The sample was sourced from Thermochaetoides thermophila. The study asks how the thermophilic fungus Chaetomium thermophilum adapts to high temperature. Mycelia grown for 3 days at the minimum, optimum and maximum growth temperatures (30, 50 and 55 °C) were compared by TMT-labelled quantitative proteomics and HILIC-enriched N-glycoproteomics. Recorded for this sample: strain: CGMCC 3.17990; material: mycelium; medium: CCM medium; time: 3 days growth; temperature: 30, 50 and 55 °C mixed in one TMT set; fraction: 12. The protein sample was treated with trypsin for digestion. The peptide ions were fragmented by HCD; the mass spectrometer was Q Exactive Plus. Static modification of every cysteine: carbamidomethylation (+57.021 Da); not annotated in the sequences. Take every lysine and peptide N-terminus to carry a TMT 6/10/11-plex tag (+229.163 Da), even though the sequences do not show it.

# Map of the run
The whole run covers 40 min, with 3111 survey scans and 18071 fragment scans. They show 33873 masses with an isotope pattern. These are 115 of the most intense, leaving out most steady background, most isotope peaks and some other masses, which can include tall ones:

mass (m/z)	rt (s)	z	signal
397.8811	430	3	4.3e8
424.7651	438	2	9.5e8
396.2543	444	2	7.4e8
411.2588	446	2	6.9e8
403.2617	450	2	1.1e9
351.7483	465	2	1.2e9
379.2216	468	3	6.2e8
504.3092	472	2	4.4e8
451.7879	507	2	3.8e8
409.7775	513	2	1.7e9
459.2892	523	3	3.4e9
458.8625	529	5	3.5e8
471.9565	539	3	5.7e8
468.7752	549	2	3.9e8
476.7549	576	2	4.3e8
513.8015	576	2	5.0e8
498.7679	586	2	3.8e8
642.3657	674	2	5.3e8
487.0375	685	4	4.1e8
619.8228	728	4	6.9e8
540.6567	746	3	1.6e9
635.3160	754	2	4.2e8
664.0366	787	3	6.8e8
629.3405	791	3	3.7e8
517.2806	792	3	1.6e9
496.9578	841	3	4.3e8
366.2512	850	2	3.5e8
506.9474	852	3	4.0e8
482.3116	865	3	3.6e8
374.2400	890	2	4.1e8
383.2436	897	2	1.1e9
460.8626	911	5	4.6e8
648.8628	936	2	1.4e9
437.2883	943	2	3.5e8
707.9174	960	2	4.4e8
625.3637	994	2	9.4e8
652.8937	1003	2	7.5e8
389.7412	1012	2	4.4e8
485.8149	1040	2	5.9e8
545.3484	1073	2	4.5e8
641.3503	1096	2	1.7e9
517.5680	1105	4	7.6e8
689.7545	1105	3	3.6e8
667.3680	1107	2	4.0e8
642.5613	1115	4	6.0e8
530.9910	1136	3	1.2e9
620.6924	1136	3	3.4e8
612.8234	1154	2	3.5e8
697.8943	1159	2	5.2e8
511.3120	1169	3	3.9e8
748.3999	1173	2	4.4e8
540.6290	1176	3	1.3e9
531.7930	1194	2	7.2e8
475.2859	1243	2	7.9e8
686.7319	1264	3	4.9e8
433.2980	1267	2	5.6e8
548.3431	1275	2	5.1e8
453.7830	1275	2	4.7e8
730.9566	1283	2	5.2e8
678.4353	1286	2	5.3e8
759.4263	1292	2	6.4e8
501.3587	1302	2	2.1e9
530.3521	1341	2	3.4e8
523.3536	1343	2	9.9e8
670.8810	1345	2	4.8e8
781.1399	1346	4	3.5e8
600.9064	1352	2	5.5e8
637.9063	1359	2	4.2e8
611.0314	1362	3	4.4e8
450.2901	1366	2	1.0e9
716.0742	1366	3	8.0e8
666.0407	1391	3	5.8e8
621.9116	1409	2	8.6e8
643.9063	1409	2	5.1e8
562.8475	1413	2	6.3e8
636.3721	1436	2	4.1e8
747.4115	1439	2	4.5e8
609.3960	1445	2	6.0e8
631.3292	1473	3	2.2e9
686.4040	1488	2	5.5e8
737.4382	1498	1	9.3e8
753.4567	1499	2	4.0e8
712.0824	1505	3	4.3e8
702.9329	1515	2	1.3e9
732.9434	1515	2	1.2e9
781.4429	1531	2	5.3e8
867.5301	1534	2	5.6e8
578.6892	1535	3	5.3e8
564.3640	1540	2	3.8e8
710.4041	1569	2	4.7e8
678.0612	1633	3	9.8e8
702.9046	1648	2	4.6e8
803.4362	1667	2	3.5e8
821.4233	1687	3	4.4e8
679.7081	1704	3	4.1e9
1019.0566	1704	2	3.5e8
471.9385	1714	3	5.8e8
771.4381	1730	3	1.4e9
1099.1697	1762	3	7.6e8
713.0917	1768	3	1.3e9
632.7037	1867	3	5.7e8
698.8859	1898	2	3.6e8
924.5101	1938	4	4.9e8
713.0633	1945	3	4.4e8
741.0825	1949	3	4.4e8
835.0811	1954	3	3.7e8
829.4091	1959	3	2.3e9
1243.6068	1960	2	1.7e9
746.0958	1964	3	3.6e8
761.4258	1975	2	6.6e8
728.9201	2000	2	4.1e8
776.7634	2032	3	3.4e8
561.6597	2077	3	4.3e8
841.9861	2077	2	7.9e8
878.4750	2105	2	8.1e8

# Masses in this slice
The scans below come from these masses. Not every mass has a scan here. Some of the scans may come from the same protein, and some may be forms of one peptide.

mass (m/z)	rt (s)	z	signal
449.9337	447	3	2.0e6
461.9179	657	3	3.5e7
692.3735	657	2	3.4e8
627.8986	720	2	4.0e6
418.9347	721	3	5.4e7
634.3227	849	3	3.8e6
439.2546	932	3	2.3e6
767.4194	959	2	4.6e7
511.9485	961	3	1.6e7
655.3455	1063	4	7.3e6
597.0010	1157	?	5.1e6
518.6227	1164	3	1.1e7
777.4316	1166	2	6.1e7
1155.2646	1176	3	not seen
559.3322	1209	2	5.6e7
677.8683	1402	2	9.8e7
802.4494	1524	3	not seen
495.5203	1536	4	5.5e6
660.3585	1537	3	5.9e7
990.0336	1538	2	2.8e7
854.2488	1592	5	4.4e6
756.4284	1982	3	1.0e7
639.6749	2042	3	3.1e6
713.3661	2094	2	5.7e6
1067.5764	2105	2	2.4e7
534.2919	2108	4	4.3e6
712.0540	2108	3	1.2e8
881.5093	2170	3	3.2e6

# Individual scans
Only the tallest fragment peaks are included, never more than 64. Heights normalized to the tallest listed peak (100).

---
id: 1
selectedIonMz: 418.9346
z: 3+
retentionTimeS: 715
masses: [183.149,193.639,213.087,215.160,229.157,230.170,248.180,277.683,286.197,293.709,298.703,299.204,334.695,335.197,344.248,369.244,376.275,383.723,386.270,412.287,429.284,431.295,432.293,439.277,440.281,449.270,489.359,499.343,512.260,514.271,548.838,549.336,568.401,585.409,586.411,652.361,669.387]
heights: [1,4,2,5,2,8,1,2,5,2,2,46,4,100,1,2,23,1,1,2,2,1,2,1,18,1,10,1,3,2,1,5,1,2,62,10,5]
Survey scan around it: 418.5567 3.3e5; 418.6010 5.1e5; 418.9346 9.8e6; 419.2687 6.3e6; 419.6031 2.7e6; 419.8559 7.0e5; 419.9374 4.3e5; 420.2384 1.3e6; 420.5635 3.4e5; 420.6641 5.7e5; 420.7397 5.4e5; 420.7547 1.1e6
Fragment annotation:
ion	m/z
y1 +K	376.275
y2 +L	489.359
y3 +P	586.411
y3++	293.709
b1 +R	386.270
b1++	193.639
b2++ +A	229.157
b3++ +P	277.683
b4 +D	669.387
b4++	335.197
b5++ +P	383.723
y3-H2O	568.401
b2-NH3	440.281
b4-NH3	652.361
PD internal	213.087
tag ion	230.170
What it could be: {"RAPDPLK": "99%"}

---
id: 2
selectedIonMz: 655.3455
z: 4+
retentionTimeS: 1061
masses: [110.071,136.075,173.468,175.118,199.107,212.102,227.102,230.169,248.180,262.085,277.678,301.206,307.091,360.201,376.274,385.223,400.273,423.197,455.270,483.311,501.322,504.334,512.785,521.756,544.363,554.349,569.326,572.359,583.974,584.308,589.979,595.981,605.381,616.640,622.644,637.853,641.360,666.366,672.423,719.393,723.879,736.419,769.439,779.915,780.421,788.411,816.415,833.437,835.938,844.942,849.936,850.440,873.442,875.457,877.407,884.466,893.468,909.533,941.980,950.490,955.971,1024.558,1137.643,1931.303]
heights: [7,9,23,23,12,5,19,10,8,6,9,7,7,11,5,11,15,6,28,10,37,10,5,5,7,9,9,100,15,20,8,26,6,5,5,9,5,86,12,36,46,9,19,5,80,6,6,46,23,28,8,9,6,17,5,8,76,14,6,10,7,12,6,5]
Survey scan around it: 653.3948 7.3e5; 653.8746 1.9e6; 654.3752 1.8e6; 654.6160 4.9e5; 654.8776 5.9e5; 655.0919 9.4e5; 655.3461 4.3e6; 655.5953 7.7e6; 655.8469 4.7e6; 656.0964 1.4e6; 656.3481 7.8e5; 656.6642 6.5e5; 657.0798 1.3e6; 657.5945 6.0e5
Fragment annotation:
ion	m/z
y1 +R	175.118
y5	909.533
y5++	455.270
y6 +D	1024.558
y6++	512.785
y7 +I	1137.643
y7++	569.326
y8++ +H	637.853
y9++ +G	666.366
y10++ +D	723.879
y11++ +L	780.421
y12++ +E	844.942
y13++ +P	893.468
y13+++	595.981
y14++ +N	950.490
b1 +A	301.206
b2 +V	400.273
b3 +T	501.322
b4 +A	572.359
b5 +M[Oxidation]	719.393
b6 +N	833.437
y12-H2O++	835.938
y13-H2O++	884.466
y14-NH3++	941.980
b3-H2O	483.311
b4-H2O	554.349
b6-CH4SO	769.439
b6-NH3	816.415
a4	544.363
PE-CO internal	199.107
NP internal	212.102
PE internal	227.102
M[Oxidation]N internal	262.085
LDGH internal	423.197
imm H	110.071
imm Y	136.075
tag ion	230.169
What it could be: {"AVTAM[Oxidation]NPELDGHIDVYKDR": "99%"}

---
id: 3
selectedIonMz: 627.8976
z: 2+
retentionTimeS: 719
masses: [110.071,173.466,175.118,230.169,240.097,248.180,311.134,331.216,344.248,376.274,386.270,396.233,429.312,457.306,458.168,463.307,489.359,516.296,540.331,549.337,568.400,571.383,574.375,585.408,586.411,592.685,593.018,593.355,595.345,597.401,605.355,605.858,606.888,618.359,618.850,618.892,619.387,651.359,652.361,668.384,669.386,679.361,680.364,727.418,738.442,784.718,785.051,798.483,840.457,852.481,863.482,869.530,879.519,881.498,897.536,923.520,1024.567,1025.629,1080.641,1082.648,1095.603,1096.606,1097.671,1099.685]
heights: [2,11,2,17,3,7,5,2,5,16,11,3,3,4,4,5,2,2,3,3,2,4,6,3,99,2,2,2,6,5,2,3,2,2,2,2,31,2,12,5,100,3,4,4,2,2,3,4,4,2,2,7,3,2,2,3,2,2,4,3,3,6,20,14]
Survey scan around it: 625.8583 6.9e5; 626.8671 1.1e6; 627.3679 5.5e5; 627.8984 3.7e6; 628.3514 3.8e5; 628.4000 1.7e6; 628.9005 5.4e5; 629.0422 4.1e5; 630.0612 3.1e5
The same neutral mass as scan 1, at another charge and at about the same time. The peaks in common include that scan's b1, b4, y1, y2 and y3.
Fragment annotation:
ion	m/z
y1 +K	376.274
y2 +L	489.359
y3 +P	586.411
y5 +PD	798.483
y6 +A	869.530
b1 +R	386.270
b2 +A	457.306
b4 +PD	669.386
b6 +PL	879.519
y3-H2O	568.400
b4-NH3	652.361
a2	429.312
precursor-H2O++	618.892
precursor-NH3++	619.387
tag ion	230.169
What it could be: {"RAPDPLK": "90%"}

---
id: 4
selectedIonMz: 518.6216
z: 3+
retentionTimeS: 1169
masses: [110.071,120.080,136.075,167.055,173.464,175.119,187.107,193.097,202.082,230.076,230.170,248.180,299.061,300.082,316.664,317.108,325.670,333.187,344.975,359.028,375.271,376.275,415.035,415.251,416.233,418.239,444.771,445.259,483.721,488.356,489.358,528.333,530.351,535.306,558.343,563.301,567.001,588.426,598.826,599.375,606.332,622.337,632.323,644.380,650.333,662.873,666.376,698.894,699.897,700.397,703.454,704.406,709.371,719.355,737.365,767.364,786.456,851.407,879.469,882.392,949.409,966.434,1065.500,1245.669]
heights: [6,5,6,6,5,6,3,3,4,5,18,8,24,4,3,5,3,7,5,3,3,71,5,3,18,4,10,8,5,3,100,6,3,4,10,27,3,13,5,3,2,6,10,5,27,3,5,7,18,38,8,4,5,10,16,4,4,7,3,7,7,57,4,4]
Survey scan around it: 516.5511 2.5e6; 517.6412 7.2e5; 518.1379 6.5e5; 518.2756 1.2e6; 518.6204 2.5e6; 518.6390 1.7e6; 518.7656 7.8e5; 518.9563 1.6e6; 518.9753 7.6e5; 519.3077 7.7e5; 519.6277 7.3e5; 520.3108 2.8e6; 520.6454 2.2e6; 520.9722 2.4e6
Fragment annotation:
ion	m/z
y1 +K	376.275
y2 +I	489.358
y3 +V	588.426
y4 +D	703.454
b2 +GE	416.233
b3 +F	563.301
b4 +S	650.333
b5 +S	737.365
b6 +N	851.407
b7 +D	966.434
b8 +V	1065.500
b4-H2O	632.323
b5-H2O	719.355
b7-NH3	949.409
a3	535.306
a4	622.337
a5	709.371
SN internal	202.082
ND internal	230.076
SND internal	317.108
imm F	120.080
tag ion	230.170
What it could be: {"GEFSSNDVIK": "99%"}

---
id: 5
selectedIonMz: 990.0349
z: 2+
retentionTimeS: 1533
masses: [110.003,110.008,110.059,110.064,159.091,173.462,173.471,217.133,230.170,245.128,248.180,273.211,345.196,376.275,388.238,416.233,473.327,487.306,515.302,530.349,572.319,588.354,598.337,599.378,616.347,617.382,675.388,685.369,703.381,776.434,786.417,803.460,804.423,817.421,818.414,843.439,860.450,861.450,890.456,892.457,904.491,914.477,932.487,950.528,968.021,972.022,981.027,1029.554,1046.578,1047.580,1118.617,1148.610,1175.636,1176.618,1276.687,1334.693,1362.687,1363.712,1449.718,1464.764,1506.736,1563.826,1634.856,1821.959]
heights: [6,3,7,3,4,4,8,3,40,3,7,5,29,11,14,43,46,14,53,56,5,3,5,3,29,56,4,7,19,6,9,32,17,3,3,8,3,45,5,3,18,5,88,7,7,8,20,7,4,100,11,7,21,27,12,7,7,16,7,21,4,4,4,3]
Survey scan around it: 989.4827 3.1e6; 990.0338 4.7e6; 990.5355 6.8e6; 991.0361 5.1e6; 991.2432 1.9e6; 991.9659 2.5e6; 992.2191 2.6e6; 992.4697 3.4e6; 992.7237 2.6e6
Fragment annotation:
ion	m/z
y1 +K	376.275
y2 +P	473.327
y3 +G	530.349
y4 +S	617.382
y5 +W	803.460
y6 +F	950.528
y7 +P	1047.580
y8 +A	1118.617
y9 +G	1175.636
y10 +T	1276.687
y11 +S	1363.712
y12 +T	1464.764
y13 +V	1563.826
y14 +A	1634.856
b1 +D	345.196
b2 +A	416.233
b3 +V	515.302
b4 +T	616.347
b5 +S	703.381
b6 +T	804.423
b7 +G	861.450
b8 +A	932.487
b10 +PF	1176.618
b11 +W	1362.687
b12 +S	1449.718
b13 +G	1506.736
b4-H2O	598.337
b5-H2O	685.369
b6-H2O	786.417
b7-H2O	843.439
b8-H2O	914.477
a2	388.238
a3	487.306
a4	588.354
a5	675.388
a6	776.434
a8	904.491
a10	1148.610
a11	1334.693
precursor-H2O++	981.027
PF-CO internal	217.133
PF internal	245.128
imm W	159.091
tag ion	230.170
What it could be: {"DAVTSTGAPFWSGPK": "99%"}

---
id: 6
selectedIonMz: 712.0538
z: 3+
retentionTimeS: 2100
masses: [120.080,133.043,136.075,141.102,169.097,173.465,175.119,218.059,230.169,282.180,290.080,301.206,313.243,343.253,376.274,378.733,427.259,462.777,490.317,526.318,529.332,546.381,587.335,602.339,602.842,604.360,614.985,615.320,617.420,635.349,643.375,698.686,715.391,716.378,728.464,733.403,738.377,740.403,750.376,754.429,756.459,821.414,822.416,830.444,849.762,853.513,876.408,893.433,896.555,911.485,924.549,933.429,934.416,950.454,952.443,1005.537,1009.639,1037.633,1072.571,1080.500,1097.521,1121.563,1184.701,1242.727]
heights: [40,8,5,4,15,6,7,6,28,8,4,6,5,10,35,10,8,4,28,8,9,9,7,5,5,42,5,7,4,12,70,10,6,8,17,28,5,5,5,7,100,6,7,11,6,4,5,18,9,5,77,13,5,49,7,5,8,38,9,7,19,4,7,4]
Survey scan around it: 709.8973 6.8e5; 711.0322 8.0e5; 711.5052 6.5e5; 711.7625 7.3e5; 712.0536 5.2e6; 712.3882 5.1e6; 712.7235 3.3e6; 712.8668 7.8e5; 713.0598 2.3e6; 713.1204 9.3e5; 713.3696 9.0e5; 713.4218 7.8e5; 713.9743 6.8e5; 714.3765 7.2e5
Fragment annotation:
ion	m/z
y1 +K	376.274
y2 +N	490.317
y3 +N	604.360
y4 +E	733.403
y5 +C	893.433
y6 +G	950.454
y7 +F	1097.521
b1 +L	343.253
b2 +W	529.332
b3 +N	643.375
b4 +L	756.459
b5 +P	853.513
b6 +A	924.549
b7 +L	1037.633
b8 +F	1184.701
y3-NH3	587.335
y4-H2O	715.391
y4-NH3	716.378
y5-NH3	876.408
y6-NH3	933.429
y7-NH3	1080.500
a4	728.464
a6	896.555
a7	1009.639
PA-CO internal	141.102
PA internal	169.097
GC internal	218.059
LPA internal	282.180
CE internal	290.080
imm F	120.080
imm C(cam)	133.043
tag ion	230.169
What it could be: {"LWNLPALFGCENNK": "99%"}

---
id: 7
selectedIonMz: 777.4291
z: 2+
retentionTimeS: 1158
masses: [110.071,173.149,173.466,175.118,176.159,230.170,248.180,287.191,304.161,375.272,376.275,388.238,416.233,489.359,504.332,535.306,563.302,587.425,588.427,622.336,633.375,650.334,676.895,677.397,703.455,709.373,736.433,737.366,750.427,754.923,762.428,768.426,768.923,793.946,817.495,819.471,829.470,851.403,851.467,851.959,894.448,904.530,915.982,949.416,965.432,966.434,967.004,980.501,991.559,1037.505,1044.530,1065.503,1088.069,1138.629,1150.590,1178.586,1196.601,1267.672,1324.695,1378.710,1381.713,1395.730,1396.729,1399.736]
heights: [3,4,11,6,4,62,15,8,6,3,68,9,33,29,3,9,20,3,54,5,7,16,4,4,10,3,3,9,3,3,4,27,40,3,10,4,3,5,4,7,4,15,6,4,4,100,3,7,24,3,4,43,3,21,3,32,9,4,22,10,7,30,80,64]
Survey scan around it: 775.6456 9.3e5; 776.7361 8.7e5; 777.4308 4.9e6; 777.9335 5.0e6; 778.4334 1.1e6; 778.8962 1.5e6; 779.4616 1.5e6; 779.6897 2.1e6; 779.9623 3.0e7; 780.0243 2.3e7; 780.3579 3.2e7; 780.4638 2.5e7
The same neutral mass as scan 4, in a different charge state and at about the same time. Recurring here: that scan's b5, b6, b7, b8, y1, y2, y3 and y4.
Fragment annotation:
ion	m/z
y1 +K	376.275
y2 +I	489.359
y3 +V	588.427
y4 +D	703.455
y5 +N	817.495
y6 +S	904.530
y7 +S	991.559
y8 +F	1138.629
y9 +E	1267.672
b1 +G	287.191
b2 +E	416.233
b3 +F	563.302
b4 +S	650.334
b5 +S	737.366
b6 +N	851.403
b7 +D	966.434
b8 +V	1065.503
b9 +I	1178.586
b7-NH3	949.416
a2	388.238
a3	535.306
a4	622.336
a5	709.373
a8	1037.505
a9	1150.590
precursor-H2O++	768.426
precursor-NH3++	768.923
tag ion	230.170
What it could be: {"GEFSSNDVIK": "99%"}

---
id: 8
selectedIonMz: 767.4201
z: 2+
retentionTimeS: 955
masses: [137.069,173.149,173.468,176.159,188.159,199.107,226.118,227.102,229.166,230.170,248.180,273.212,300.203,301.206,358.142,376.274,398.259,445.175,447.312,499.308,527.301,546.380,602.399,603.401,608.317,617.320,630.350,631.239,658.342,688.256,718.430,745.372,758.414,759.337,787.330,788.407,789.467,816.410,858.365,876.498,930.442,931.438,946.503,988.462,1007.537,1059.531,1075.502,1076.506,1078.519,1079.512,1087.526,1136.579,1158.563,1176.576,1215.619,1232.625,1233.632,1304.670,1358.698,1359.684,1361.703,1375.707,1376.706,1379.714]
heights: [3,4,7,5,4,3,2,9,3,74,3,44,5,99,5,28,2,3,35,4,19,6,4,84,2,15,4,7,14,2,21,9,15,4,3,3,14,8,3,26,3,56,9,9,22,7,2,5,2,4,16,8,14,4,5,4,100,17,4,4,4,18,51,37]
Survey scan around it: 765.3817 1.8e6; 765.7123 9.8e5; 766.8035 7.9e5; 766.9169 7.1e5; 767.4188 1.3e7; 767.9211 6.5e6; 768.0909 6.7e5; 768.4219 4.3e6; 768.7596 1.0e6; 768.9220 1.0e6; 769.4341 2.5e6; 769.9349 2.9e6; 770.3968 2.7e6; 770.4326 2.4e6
Fragment annotation:
ion	m/z
y1 +K	376.274
y2 +A	447.312
y3 +V	546.380
y4 +G	603.401
y5 +D	718.430
y6 +A	789.467
y7 +S	876.498
y8 +M	1007.537
y9 +E	1136.579
y10 +P	1233.632
y10++	617.320
b1 +A	301.206
b2 +P	398.259
b3 +E	527.301
b4 +M	658.342
b5 +S	745.372
b6 +A	816.410
b7 +D	931.438
b8 +G	988.462
b9 +V	1087.526
b10 +A	1158.563
y10-H2O	1215.619
y10-H2O++	608.317
a1	273.212
a3	499.308
a4	630.350
a9	1059.531
precursor-H2O++	758.414
PE-CO internal	199.107
PE internal	227.102
PEM internal	358.142
PEMS internal	445.175
PEMSAD internal	631.239
tag ion	230.170
What it could be: {"APEMSADGVAK": "99%"}

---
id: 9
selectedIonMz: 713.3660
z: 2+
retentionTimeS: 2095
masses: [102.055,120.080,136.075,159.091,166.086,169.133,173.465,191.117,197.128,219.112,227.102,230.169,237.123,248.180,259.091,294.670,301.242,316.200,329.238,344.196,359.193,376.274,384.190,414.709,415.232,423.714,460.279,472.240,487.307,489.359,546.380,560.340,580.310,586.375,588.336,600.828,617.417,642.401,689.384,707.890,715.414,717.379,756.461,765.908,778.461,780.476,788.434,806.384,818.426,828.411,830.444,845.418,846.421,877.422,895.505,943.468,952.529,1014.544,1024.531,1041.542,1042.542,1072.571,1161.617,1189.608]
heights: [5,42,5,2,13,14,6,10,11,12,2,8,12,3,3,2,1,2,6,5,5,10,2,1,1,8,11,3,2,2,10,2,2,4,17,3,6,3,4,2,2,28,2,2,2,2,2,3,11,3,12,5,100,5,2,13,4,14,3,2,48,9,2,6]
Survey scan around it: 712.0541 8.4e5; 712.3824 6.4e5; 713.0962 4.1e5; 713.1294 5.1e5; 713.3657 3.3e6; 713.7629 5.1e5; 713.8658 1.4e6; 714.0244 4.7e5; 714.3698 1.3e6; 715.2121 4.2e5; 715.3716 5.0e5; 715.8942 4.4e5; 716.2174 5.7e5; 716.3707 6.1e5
Fragment annotation:
ion	m/z
y1 +F	166.086
y2 +A	237.123
y3 +F	384.190
y5 +PV	580.310
b1 +V	329.238
b2 +M	460.279
b3 +Q	588.336
b4 +E	717.379
b5 +E	846.421
b6 +P	943.468
b7 +V	1042.542
b8 +F	1189.608
y2-H2O	219.112
b5-H2O	828.411
b7-H2O	1024.531
a1	301.242
a3	560.340
a4	689.384
a5	818.426
a7	1014.544
a8	1161.617
PV-CO internal	169.133
PV internal	197.128
EP internal	227.102
EE internal	259.091
PVF internal	344.196
PVFA internal	415.232
imm E	102.055
imm F	120.080
tag ion	230.169
What it could be: {"VMQEEPVFAF": "99%"}

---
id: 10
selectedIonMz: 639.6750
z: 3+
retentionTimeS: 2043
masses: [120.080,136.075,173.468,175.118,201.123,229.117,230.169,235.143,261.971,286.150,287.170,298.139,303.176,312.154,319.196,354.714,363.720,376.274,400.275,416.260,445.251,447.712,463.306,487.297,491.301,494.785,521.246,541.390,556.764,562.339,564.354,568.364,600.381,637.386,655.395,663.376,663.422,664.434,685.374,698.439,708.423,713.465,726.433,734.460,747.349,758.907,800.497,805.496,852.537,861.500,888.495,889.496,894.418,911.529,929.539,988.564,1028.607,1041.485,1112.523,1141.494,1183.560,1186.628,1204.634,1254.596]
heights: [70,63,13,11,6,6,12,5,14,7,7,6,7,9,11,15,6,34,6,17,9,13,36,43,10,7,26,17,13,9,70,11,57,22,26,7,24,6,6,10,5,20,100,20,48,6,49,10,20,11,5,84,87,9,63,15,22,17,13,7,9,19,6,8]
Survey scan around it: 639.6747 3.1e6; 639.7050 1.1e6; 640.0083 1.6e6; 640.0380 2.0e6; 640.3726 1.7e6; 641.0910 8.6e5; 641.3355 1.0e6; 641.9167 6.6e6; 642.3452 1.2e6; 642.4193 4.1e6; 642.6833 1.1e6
Fragment annotation:
ion	m/z
y1 +K	376.274
y2 +S	463.306
y3 +T	564.354
y4 +V	663.422
y5 +A	734.460
y6 +A	805.496
b4	747.349
b5 +F	894.418
b6 +F	1041.485
b7 +A	1112.523
b8 +A	1183.560
b9 +A	1254.596
imm F	120.080
tag ion	230.169
What it could be: {"SDWEFFAAAVTSK": "99%"}
Looks chimeric with: LGPASAYVESLIAIQR (3+), giving y1 175.118, y2 303.176, b2 400.275, y3 416.260, y4 487.297, b4 568.364, y5 600.381, b5 655.395, y6 713.465, b6 726.433, y7 800.497, b7 889.496, y8 929.539, b8 988.564, y9 1028.607, b10 1204.634

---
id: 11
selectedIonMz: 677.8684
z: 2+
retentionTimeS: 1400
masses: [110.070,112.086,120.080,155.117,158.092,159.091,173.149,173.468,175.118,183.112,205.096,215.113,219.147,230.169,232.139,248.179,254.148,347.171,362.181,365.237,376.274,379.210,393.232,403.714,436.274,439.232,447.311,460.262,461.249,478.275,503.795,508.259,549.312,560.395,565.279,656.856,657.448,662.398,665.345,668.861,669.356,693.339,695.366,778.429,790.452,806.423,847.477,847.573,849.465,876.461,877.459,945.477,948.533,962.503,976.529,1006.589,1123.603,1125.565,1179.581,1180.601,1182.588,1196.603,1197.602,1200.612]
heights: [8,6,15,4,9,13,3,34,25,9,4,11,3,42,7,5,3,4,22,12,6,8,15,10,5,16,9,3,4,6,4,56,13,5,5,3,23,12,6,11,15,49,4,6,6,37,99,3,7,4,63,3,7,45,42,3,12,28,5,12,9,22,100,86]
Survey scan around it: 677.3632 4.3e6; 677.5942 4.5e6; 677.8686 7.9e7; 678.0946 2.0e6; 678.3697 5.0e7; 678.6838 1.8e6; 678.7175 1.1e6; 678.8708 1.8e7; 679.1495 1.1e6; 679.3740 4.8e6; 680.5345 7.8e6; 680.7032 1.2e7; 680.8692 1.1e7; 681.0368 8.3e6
Fragment annotation:
ion	m/z
y1 +R	175.118
y2 +G	232.139
y3 +F	379.210
y4 +V	478.275
y5 +A	549.312
y6 +I	662.398
y7 +Q	790.452
y8 +G	847.477
y9 +D	962.503
b1 +Y	393.232
b2 +D	508.259
b3 +G	565.279
b4 +Q	693.339
b5 +I	806.423
b6 +A	877.459
b7 +V	976.529
b8 +F	1123.603
y1-NH3	158.092
y2-NH3	215.113
y3-NH3	362.181
y4-H2O	460.262
y4-NH3	461.249
y9-NH3	945.477
a1	365.237
a4	665.345
a5	778.429
a6	849.465
a7	948.533
precursor-H2O++	668.861
precursor-NH3++	669.356
FG internal	205.096
imm R-NH3	112.086
imm F	120.080
tag ion	230.169
What it could be: {"YDGQIAVFGR": "99%"}

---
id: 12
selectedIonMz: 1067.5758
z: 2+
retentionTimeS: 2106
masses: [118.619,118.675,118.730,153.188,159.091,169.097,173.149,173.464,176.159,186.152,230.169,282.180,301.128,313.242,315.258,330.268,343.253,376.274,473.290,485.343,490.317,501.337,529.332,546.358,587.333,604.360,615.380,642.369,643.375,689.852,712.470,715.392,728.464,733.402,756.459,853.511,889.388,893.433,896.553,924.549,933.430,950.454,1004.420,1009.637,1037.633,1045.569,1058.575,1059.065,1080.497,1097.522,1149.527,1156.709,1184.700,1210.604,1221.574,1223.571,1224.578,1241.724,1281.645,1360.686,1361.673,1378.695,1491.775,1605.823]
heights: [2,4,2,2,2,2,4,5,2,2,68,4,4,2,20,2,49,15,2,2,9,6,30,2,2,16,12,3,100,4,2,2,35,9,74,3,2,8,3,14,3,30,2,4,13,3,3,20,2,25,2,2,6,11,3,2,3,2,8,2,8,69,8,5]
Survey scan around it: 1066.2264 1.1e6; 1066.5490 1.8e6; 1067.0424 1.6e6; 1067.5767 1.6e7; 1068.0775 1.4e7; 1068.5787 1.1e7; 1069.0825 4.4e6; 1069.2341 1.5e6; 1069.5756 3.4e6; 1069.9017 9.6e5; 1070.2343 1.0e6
Same neutral mass as scan 6, at another charge and at about the same time. Shared peaks include that scan's b8, y1, y2, y3, y4, y5, y6 and y7.
Fragment annotation:
ion	m/z
y1 +K	376.274
y2 +N	490.317
y3 +N	604.360
y4 +E	733.402
y5 +C	893.433
y6 +G	950.454
y7 +F	1097.522
y8 +L	1210.604
y9 +A	1281.645
y10 +P	1378.695
y10++	689.852
y11 +L	1491.775
y12 +N	1605.823
b1 +L	343.253
b2 +W	529.332
b3 +N	643.375
b4 +L	756.459
b5 +P	853.511
b6 +A	924.549
b7 +L	1037.633
b8 +F	1184.700
b9 +G	1241.724
y2-NH3	473.290
y3-NH3	587.333
y4-H2O	715.392
y6-NH3	933.430
y7-NH3	1080.497
y10-H2O	1360.686
y10-NH3	1361.673
a1	315.258
a2	501.337
a3	615.380
a4	728.464
a6	896.553
a7	1009.637
a8	1156.709
precursor-H2O++	1058.575
precursor-NH3++	1059.065
PA internal	169.097
LPA internal	282.180
WN internal	301.128
imm W	159.091
tag ion	230.169
What it could be: {"LWNLPALFGCENNK": "99%"}

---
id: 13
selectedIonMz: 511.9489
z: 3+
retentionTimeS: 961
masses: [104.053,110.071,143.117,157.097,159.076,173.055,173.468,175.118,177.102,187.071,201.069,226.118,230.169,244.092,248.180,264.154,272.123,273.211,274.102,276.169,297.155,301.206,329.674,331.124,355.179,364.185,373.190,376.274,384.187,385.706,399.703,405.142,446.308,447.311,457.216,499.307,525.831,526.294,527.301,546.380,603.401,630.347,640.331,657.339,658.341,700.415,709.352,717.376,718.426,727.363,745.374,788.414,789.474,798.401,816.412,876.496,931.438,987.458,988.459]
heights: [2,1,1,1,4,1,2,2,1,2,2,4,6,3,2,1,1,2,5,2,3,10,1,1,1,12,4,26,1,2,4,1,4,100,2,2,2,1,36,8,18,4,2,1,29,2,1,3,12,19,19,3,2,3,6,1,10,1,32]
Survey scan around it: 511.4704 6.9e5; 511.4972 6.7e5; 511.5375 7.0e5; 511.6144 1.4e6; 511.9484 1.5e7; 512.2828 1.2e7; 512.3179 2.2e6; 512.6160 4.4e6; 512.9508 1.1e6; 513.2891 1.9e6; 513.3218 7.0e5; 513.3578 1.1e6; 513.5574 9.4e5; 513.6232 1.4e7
Same neutral mass as scan 8, in a different charge state and at about the same time. Shared peaks include that scan's b7, b8, y1, y2, y3, y4, y5 and y7.
Fragment annotation:
ion	m/z
y1 +K	376.274
y2 +A	447.311
y3 +V	546.380
y4 +G	603.401
y5 +D	718.426
y7 +SA	876.496
b1 +A	301.206
b3 +PE	527.301
b4 +M	658.341
b5 +S	745.374
b6 +A	816.412
b7 +D	931.438
b8 +G	988.459
y5-H2O	700.415
b4-H2O	640.331
b5-H2O	727.363
b6-H2O	798.401
a1	273.211
a3	499.307
a4	630.347
a5	717.376
a6	788.414
GV internal	157.097
SA internal	159.076
DG internal	173.055
AD internal	187.071
ADG internal	244.092
DGV internal	272.123
SAD internal	274.102
SADG internal	331.124
MSAD internal	405.142
imm M	104.053
tag ion	230.169
What it could be: {"APEMSADGVAK": "99%"}

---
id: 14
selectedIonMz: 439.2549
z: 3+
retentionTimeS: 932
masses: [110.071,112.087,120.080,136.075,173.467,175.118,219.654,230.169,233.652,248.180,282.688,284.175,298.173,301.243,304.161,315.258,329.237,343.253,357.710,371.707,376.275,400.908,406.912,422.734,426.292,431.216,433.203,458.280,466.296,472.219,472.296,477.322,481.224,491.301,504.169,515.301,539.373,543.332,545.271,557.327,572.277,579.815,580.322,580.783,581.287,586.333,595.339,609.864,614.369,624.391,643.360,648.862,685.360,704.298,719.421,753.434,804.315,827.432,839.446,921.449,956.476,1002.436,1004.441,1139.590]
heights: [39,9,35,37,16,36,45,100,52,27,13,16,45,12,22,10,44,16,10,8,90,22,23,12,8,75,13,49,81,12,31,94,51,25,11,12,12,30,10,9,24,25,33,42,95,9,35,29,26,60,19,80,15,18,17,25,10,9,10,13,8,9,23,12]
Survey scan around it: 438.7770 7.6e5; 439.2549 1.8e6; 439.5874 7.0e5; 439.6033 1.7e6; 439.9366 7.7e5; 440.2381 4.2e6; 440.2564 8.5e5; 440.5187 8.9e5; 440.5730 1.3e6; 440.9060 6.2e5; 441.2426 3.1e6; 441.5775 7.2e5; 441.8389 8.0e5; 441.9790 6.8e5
Fragment annotation:
ion	m/z
y1 +R	175.118
y2 +E	304.161
y3 +E	433.203
y7++	422.734
b1 +L	343.253
b2 +E	472.296
b3 +A	543.332
b4 +A	614.369
y4-NH3	572.277
y5-NH3	685.360
y7-NH3	827.432
y8-NH3	956.476
a1	315.258
imm R-NH3	112.087
tag ion	230.169
What it could be: {"LEAAIREER": "45%", "LEAALREER": "45%"}

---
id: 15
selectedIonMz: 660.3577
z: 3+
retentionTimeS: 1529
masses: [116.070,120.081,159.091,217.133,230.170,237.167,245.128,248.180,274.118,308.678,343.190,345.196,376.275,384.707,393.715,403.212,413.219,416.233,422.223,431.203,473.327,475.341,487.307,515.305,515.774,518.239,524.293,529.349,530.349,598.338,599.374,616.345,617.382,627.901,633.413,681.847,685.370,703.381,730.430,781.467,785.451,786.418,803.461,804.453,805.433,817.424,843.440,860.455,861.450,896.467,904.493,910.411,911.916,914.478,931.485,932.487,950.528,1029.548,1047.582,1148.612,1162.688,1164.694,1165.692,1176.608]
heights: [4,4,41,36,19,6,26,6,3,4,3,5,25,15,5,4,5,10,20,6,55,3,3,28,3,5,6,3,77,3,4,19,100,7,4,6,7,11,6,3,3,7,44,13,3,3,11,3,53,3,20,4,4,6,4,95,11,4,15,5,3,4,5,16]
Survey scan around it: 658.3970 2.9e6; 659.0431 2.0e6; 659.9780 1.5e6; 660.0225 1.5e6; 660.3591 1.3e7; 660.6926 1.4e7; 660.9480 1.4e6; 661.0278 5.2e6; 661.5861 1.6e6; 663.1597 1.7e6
The same neutral mass as scan 5, at another charge and at about the same time. Recurring here: scan 5's b10, y1, y2, y3, y4, y5, y6 and y7.
Fragment annotation:
ion	m/z
y1 +K	376.275
y2 +P	473.327
y2++	237.167
y3 +G	530.349
y4 +S	617.382
y5 +W	803.461
y6 +F	950.528
y7 +P	1047.582
y7++	524.293
b1 +D	345.196
b2 +A	416.233
b3 +V	515.305
b4 +T	616.345
b5 +S	703.381
b7 +TG	861.450
b8 +A	932.487
b9 +P	1029.548
b10 +F	1176.608
y4-H2O	599.374
y5-H2O	785.451
b4-H2O	598.338
b5-H2O	685.370
b6-H2O	786.418
b7-H2O	843.440
b8-H2O	914.478
a3	487.307
a8	904.493
a10	1148.612
PF-CO internal	217.133
PF internal	245.128
WS internal	274.118
PFWS internal	518.239
imm F	120.081
imm W	159.091
tag ion	230.170
What it could be: {"DAVTSTGAPFWSGPK": "99%"}

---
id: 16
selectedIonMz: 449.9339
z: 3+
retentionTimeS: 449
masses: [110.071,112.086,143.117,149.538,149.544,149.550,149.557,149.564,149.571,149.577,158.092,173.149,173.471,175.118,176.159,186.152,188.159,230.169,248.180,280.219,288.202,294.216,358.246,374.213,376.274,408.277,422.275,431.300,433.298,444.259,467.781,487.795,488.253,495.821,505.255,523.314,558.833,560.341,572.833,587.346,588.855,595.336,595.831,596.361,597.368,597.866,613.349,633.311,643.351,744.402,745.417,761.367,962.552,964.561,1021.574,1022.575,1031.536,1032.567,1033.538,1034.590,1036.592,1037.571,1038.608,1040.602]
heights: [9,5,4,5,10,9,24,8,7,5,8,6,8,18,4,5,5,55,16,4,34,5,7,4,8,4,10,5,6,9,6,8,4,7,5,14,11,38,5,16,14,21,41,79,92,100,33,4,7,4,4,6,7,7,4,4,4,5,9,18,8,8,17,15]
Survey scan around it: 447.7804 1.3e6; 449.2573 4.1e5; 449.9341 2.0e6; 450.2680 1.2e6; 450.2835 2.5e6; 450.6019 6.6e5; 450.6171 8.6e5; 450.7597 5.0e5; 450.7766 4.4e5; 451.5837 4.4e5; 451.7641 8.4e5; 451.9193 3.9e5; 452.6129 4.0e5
Fragment annotation:
ion	m/z
y1 +R	175.118
y4 +AAG	374.213
y5 +M	505.255
y6 +Q	633.311
y7 +Q	761.367
b1++ +K	294.216
b2++ +Q	358.246
b3++ +Q	422.275
b4++ +M	487.795
b5++ +A	523.314
b6++ +A	558.833
b7++ +G	587.346
y1-NH3	158.092
precursor-NH3+++	444.259
imm R-NH3	112.086
tag ion	230.169
What it could be: {"KQQMAAGR": "90%"}

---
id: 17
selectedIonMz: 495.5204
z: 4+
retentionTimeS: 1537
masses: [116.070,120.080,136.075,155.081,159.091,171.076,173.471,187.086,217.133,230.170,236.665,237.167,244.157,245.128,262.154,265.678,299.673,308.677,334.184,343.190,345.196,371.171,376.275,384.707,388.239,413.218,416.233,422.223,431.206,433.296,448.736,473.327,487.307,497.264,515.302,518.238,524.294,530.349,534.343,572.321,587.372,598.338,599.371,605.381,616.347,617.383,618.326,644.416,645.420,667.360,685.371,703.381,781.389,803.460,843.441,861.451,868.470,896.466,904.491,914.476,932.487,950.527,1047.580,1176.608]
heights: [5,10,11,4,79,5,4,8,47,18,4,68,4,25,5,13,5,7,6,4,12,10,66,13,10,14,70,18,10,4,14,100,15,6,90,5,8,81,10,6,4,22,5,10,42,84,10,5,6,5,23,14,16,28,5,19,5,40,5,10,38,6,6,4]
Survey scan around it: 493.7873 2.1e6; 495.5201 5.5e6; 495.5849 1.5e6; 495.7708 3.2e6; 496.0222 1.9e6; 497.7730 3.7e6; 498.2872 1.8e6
The same neutral mass as scan 15, in a different charge state and at about the same time. Shared peaks include scan 15's y2, y2++, y3, y4, y5, y6, y7 and y7++.
Fragment annotation:
ion	m/z
y1 +K	376.275
y2 +P	473.327
y2++	237.167
y3 +G	530.349
y3++	265.678
y4 +S	617.383
y5 +W	803.460
y6 +F	950.527
y7 +P	1047.580
y7++	524.294
b1 +D	345.196
b2 +A	416.233
b3 +V	515.302
b4 +T	616.347
b5 +S	703.381
b7 +TG	861.451
b8 +A	932.487
b10 +PF	1176.608
y4-H2O	599.371
b4-H2O	598.338
b5-H2O	685.371
b7-H2O	843.441
b8-H2O	914.476
a2	388.239
a3	487.307
a8	904.491
GP internal	155.081
PF-CO internal	217.133
PF internal	245.128
PFW internal	431.206
PFWS internal	518.238
imm F	120.080
imm W	159.091
tag ion	230.170
What it could be: {"DAVTSTGAPFWSGPK": "99%"}

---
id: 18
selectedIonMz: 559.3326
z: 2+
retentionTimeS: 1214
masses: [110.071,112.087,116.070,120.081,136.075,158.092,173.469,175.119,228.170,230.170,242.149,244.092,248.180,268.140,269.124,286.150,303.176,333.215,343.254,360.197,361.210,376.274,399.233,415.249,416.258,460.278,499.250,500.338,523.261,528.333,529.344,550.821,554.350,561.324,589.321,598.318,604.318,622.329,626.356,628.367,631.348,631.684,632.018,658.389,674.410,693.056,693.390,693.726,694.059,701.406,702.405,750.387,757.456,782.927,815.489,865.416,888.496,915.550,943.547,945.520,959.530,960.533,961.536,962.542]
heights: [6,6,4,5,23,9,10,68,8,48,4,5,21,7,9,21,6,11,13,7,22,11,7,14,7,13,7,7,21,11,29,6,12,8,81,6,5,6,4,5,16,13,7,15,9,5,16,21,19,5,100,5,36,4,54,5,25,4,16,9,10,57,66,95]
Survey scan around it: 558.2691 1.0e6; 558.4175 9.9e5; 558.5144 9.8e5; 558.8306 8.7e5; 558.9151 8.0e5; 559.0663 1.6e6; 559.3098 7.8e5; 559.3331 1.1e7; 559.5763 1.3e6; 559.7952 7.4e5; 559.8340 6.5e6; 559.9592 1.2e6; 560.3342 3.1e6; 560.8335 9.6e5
Fragment annotation:
ion	m/z
y1 +R	175.119
y2 +Q	303.176
y3 +I	416.258
y4 +I	529.344
y5 +E	658.389
y6 +V	757.456
b1 +M	361.210
b2 +V	460.278
b3 +E	589.321
b4 +I	702.405
b5 +I	815.489
b6 +Q	943.547
y1-NH3	158.092
y2-NH3	286.150
y3-NH3	399.233
a1	333.215
a3	561.324
a4	674.410
a6	915.550
precursor-NH3++	550.821
IQ internal	242.149
imm R-NH3	112.087
tag ion	230.170
What it could be: {"MVEIIQR": "85%", "MVELLQR": "10%"}

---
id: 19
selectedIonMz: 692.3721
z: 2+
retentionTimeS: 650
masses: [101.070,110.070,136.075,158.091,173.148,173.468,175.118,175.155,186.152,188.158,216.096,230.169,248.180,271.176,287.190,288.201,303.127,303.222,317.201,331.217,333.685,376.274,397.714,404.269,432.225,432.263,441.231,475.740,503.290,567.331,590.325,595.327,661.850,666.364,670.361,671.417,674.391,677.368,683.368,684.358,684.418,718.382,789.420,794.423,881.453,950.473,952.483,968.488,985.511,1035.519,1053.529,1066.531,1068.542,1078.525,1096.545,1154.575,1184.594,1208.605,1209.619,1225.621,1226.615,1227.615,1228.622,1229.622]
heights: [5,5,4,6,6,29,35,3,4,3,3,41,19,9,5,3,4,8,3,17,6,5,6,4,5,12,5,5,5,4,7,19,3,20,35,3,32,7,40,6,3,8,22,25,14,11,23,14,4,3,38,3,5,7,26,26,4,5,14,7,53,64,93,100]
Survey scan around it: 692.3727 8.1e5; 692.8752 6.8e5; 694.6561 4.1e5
Fragment annotation:
ion	m/z
y1 +R	175.118
y2 +I	288.201
y4 +SQ	503.290
y5 +S	590.325
y6 +Q	718.382
y7 +A	789.420
y8 +Y	952.483
y9 +T	1053.529
b1 +T	331.217
b2 +T	432.263
b3 +Y	595.327
b4 +A	666.364
b5 +Q	794.423
b6 +S	881.453
b7 +S	968.488
b8 +Q	1096.545
b9 +I	1209.619
y1-NH3	158.091
y2-NH3	271.176
y9-H2O	1035.519
b7-H2O	950.473
b8-H2O	1078.525
a1	303.222
a2	404.269
a3	567.331
a8	1068.542
precursor-H2O++	683.368
QSS internal	303.127
imm Q	101.070
imm Y	136.075
tag ion	230.169
What it could be: {"TTYAQSSQIR": "99%"}

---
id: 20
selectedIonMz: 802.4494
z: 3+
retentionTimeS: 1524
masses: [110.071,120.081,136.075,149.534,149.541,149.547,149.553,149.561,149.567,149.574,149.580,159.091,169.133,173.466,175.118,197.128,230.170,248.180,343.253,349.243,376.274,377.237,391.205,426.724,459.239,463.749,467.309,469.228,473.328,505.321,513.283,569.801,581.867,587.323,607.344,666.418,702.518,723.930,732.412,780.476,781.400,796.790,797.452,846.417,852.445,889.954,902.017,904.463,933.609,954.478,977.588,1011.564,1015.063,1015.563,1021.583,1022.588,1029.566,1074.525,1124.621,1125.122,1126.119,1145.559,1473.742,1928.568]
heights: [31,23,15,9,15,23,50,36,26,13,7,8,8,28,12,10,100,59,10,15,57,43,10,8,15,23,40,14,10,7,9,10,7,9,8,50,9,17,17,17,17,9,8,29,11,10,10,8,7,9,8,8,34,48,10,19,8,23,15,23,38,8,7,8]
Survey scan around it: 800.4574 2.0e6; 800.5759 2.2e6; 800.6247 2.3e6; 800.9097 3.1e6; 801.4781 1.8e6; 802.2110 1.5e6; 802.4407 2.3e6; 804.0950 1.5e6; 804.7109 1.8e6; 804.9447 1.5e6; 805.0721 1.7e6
Fragment annotation:
ion	m/z
y1 +K	376.274
y2 +E	505.321
y4 +KA	933.609
y4++	467.309
y8++	666.418
y9++ +N[Deamidated]	723.930
y10++ +I	780.476
y13++ +GAD	902.017
y15++ +PE	1015.063
b1 +F	377.237
b6	846.417
b8 +IN[Deamidated]	1074.525
b9 +A	1145.559
a1	349.243
imm F	120.081
tag ion	230.170
y15++ isotope	1015.563
What it could be: {"FPEGADIN[Deamidated]AVLDKAEK": "90%"}

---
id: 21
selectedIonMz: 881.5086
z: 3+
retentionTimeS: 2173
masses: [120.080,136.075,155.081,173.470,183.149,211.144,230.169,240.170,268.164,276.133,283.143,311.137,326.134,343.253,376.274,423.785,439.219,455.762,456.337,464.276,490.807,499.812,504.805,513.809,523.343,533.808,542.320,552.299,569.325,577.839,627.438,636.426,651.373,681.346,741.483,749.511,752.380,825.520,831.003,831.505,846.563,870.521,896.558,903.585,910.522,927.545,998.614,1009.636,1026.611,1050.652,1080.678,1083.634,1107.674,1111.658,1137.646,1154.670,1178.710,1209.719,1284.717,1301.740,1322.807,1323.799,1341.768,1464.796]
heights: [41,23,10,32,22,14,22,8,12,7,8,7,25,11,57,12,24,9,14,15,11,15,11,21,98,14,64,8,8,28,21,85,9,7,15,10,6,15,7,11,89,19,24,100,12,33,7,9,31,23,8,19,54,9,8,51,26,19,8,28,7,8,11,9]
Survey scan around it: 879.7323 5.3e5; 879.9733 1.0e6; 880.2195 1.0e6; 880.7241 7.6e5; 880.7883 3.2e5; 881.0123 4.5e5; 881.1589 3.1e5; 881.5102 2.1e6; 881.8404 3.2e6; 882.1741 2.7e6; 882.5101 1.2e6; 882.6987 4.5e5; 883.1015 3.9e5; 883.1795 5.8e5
Fragment annotation: nothing assigned
What it could be: no reliable match

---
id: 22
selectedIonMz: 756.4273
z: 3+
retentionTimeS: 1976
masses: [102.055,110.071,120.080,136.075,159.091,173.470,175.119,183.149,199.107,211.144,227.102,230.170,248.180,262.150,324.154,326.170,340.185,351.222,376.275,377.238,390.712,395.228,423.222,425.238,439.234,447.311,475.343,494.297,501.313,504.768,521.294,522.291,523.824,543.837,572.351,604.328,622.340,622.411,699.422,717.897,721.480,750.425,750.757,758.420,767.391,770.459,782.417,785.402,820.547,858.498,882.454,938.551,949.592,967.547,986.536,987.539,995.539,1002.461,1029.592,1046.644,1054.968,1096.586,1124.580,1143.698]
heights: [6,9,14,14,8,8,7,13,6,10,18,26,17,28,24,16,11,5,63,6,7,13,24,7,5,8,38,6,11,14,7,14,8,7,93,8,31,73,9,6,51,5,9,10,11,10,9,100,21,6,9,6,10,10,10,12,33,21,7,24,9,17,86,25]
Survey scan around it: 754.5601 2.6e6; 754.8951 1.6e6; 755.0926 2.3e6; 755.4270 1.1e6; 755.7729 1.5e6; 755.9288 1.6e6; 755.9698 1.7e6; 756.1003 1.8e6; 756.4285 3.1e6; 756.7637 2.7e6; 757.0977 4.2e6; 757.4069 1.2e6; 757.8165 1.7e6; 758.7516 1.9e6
Fragment annotation:
ion	m/z
y1 +K	376.275
y2 +V	475.343
y3 +F	622.411
y4 +V	721.480
y5 +V	820.547
y6 +E	949.592
y7 +P	1046.644
y7++	523.824
y8 +P	1143.698
y8++	572.351
b1 +F	377.238
b3 +GS	521.294
b4 +T	622.340
b5 +Y	785.402
b6 +P	882.454
b7 +I	995.539
b8 +E	1124.580
b4-H2O	604.328
b5-H2O	767.391
a7	967.547
a8	1096.586
precursor-H2O+++	750.425
precursor-NH3+++	750.757
PI-CO internal	183.149
EP-CO internal	199.107
PI internal	211.144
EP internal	227.102
EPP internal	324.154
PEV internal	326.170
PIE internal	340.185
PPEV internal	423.222
PEVV internal	425.238
PPEVV internal	522.291
imm E	102.055
imm F	120.080
imm Y	136.075
tag ion	230.170
What it could be: {"FGSTYPIEPPEVVFVK": "99%"}

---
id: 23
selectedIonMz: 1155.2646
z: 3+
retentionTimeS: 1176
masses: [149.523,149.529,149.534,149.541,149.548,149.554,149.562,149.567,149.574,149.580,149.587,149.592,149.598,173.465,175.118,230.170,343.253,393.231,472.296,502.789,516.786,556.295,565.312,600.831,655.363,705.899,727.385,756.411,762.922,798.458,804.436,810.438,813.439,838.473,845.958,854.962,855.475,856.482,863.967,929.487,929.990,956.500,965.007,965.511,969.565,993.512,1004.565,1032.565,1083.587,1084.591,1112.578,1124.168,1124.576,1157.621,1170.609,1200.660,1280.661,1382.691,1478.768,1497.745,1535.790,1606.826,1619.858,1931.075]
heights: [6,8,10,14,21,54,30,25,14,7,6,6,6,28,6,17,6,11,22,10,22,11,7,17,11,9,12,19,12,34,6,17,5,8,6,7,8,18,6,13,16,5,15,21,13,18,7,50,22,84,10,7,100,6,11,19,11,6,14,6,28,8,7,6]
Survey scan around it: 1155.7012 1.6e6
Fragment annotation:
ion	m/z
y1 +R	175.118
y7	727.385
y12	1124.576
y14 +GV	1280.661
y16 +PT	1478.768
y17 +G	1535.790
y18 +A	1606.826
b1 +I	343.253
b2 +E	472.296
b6	798.458
b8 +PH	1032.565
b8++	516.786
b9++ +P	565.312
b10 +A	1200.660
b10++	600.831
b12++ +PL	705.899
b13++ +N	762.922
b14++ +T	813.439
b15++ +T	863.967
b16++ +M	929.487
b17++ +A	965.007
b18++ +G	993.512
b22++	1170.609
b14-H2O++	804.436
b15-H2O++	854.962
b17-NH3++	956.500
a8	1004.565
tag ion	230.170
b16++ isotope	929.990
b17++ isotope	965.511
What it could be: {"IEPGTAPHPAPLNTTMAGPTGVPSAAAPAQNAAR": "99%"}

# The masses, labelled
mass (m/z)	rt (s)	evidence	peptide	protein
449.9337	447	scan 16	KQQMAAGR	Transcription initiation factor TFIID subunit 12 domain-containing protein (G0S2A1)
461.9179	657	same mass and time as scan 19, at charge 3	TTYAQSSQIR	RPS1
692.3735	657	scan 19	TTYAQSSQIR	RPS1
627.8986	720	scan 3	RAPDPLK	peptidylprolyl isomerase (G0S447)
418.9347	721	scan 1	RAPDPLK	peptidylprolyl isomerase (G0S447)
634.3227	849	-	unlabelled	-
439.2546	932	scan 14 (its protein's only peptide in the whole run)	LEAAIREER (I or L uncertain)	Ubiquitin-like domain-containing protein (G0SGL0) (rests on one peptide)
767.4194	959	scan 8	APEMSADGVAK	2,3-bisphosphoglycerate-independent phosphoglycerate mutase (G0S293)
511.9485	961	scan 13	APEMSADGVAK	2,3-bisphosphoglycerate-independent phosphoglycerate mutase (G0S293)
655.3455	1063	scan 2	AVTAM[Oxidation]NPELDGHIDVYKDR	peptidylprolyl isomerase (G0S447)
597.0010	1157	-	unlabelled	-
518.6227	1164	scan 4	GEFSSNDVIK	2,3-bisphosphoglycerate-independent phosphoglycerate mutase (G0S293)
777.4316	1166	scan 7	GEFSSNDVIK	2,3-bisphosphoglycerate-independent phosphoglycerate mutase (G0S293)
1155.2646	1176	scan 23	IEPGTAPHPAPLNTTMAGPTGVPSAAAPAQNAAR	Transcription initiation factor TFIID subunit 12 domain-containing protein (G0S2A1)
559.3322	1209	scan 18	MVEIIQR	RPS1
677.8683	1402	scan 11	YDGQIAVFGR	peptidylprolyl isomerase (G0S447)
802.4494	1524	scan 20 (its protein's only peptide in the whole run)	FPEGADIN[Deamidated]AVLDKAEK	ATP citrate synthase (G0S248) (rests on one peptide)
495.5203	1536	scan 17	DAVTSTGAPFWSGPK	peptidylprolyl isomerase (G0S447)
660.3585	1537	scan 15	DAVTSTGAPFWSGPK	peptidylprolyl isomerase (G0S447)
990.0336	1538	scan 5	DAVTSTGAPFWSGPK	peptidylprolyl isomerase (G0S447)
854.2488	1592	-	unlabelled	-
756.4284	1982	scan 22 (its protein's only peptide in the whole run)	FGSTYPIEPPEVVFVK	Small conjugating protein ligase-like protein (G0SCM5) (rests on one peptide)
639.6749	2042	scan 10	SDWEFFAAAVTSK	Glutaminase-like protein (G0SE26)
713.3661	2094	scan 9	VMQEEPVFAF	Glutaminase-like protein (G0SE26)
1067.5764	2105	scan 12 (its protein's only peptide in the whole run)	LWNLPALFGCENNK	CTHT_0069820 (rests on one peptide)
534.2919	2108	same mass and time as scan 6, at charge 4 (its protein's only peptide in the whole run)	LWNLPALFGCENNK	CTHT_0069820 (rests on one peptide)
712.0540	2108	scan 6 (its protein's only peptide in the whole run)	LWNLPALFGCENNK	CTHT_0069820 (rests on one peptide)
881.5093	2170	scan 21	unlabelled	-

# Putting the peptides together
- Scans 1, 2, 3, 5, 11, 15 and 17: 4 peptides of peptidylprolyl isomerase (CTHT_0030680, G0S447, Chaetomium thermophilum). These scans cover residues 571-580, 655-673 and 853-874 of its 1181 residues.
- Scans 4, 7, 8 and 13: 2 peptides of 2,3-bisphosphoglycerate-independent phosphoglycerate mutase (CTHT_0016420, G0S293, Chaetomium thermophilum). These scans cover residues 94-103 and 375-385 of its 519 residues.
- Scans 9 and 10: 2 peptides of Glutaminase-like protein (CTHT_0062180, G0SE26, Chaetomium thermophilum). These scans cover residues 255-264 and 711-723 of its 823 residues.
- Scans 16 and 23: 2 peptides of Transcription initiation factor TFIID subunit 12 domain-containing protein (CTHT_0016500, G0S2A1, Chaetomium thermophilum). These scans cover residues 412-419 and 477-510 of its 770 residues.
- Scans 18 and 19: 2 peptides of Small ribosomal subunit protein eS1 (RPS1, G0S7T8, Chaetomium thermophilum). These scans cover residues 153-162 and 168-174 of its 255 residues.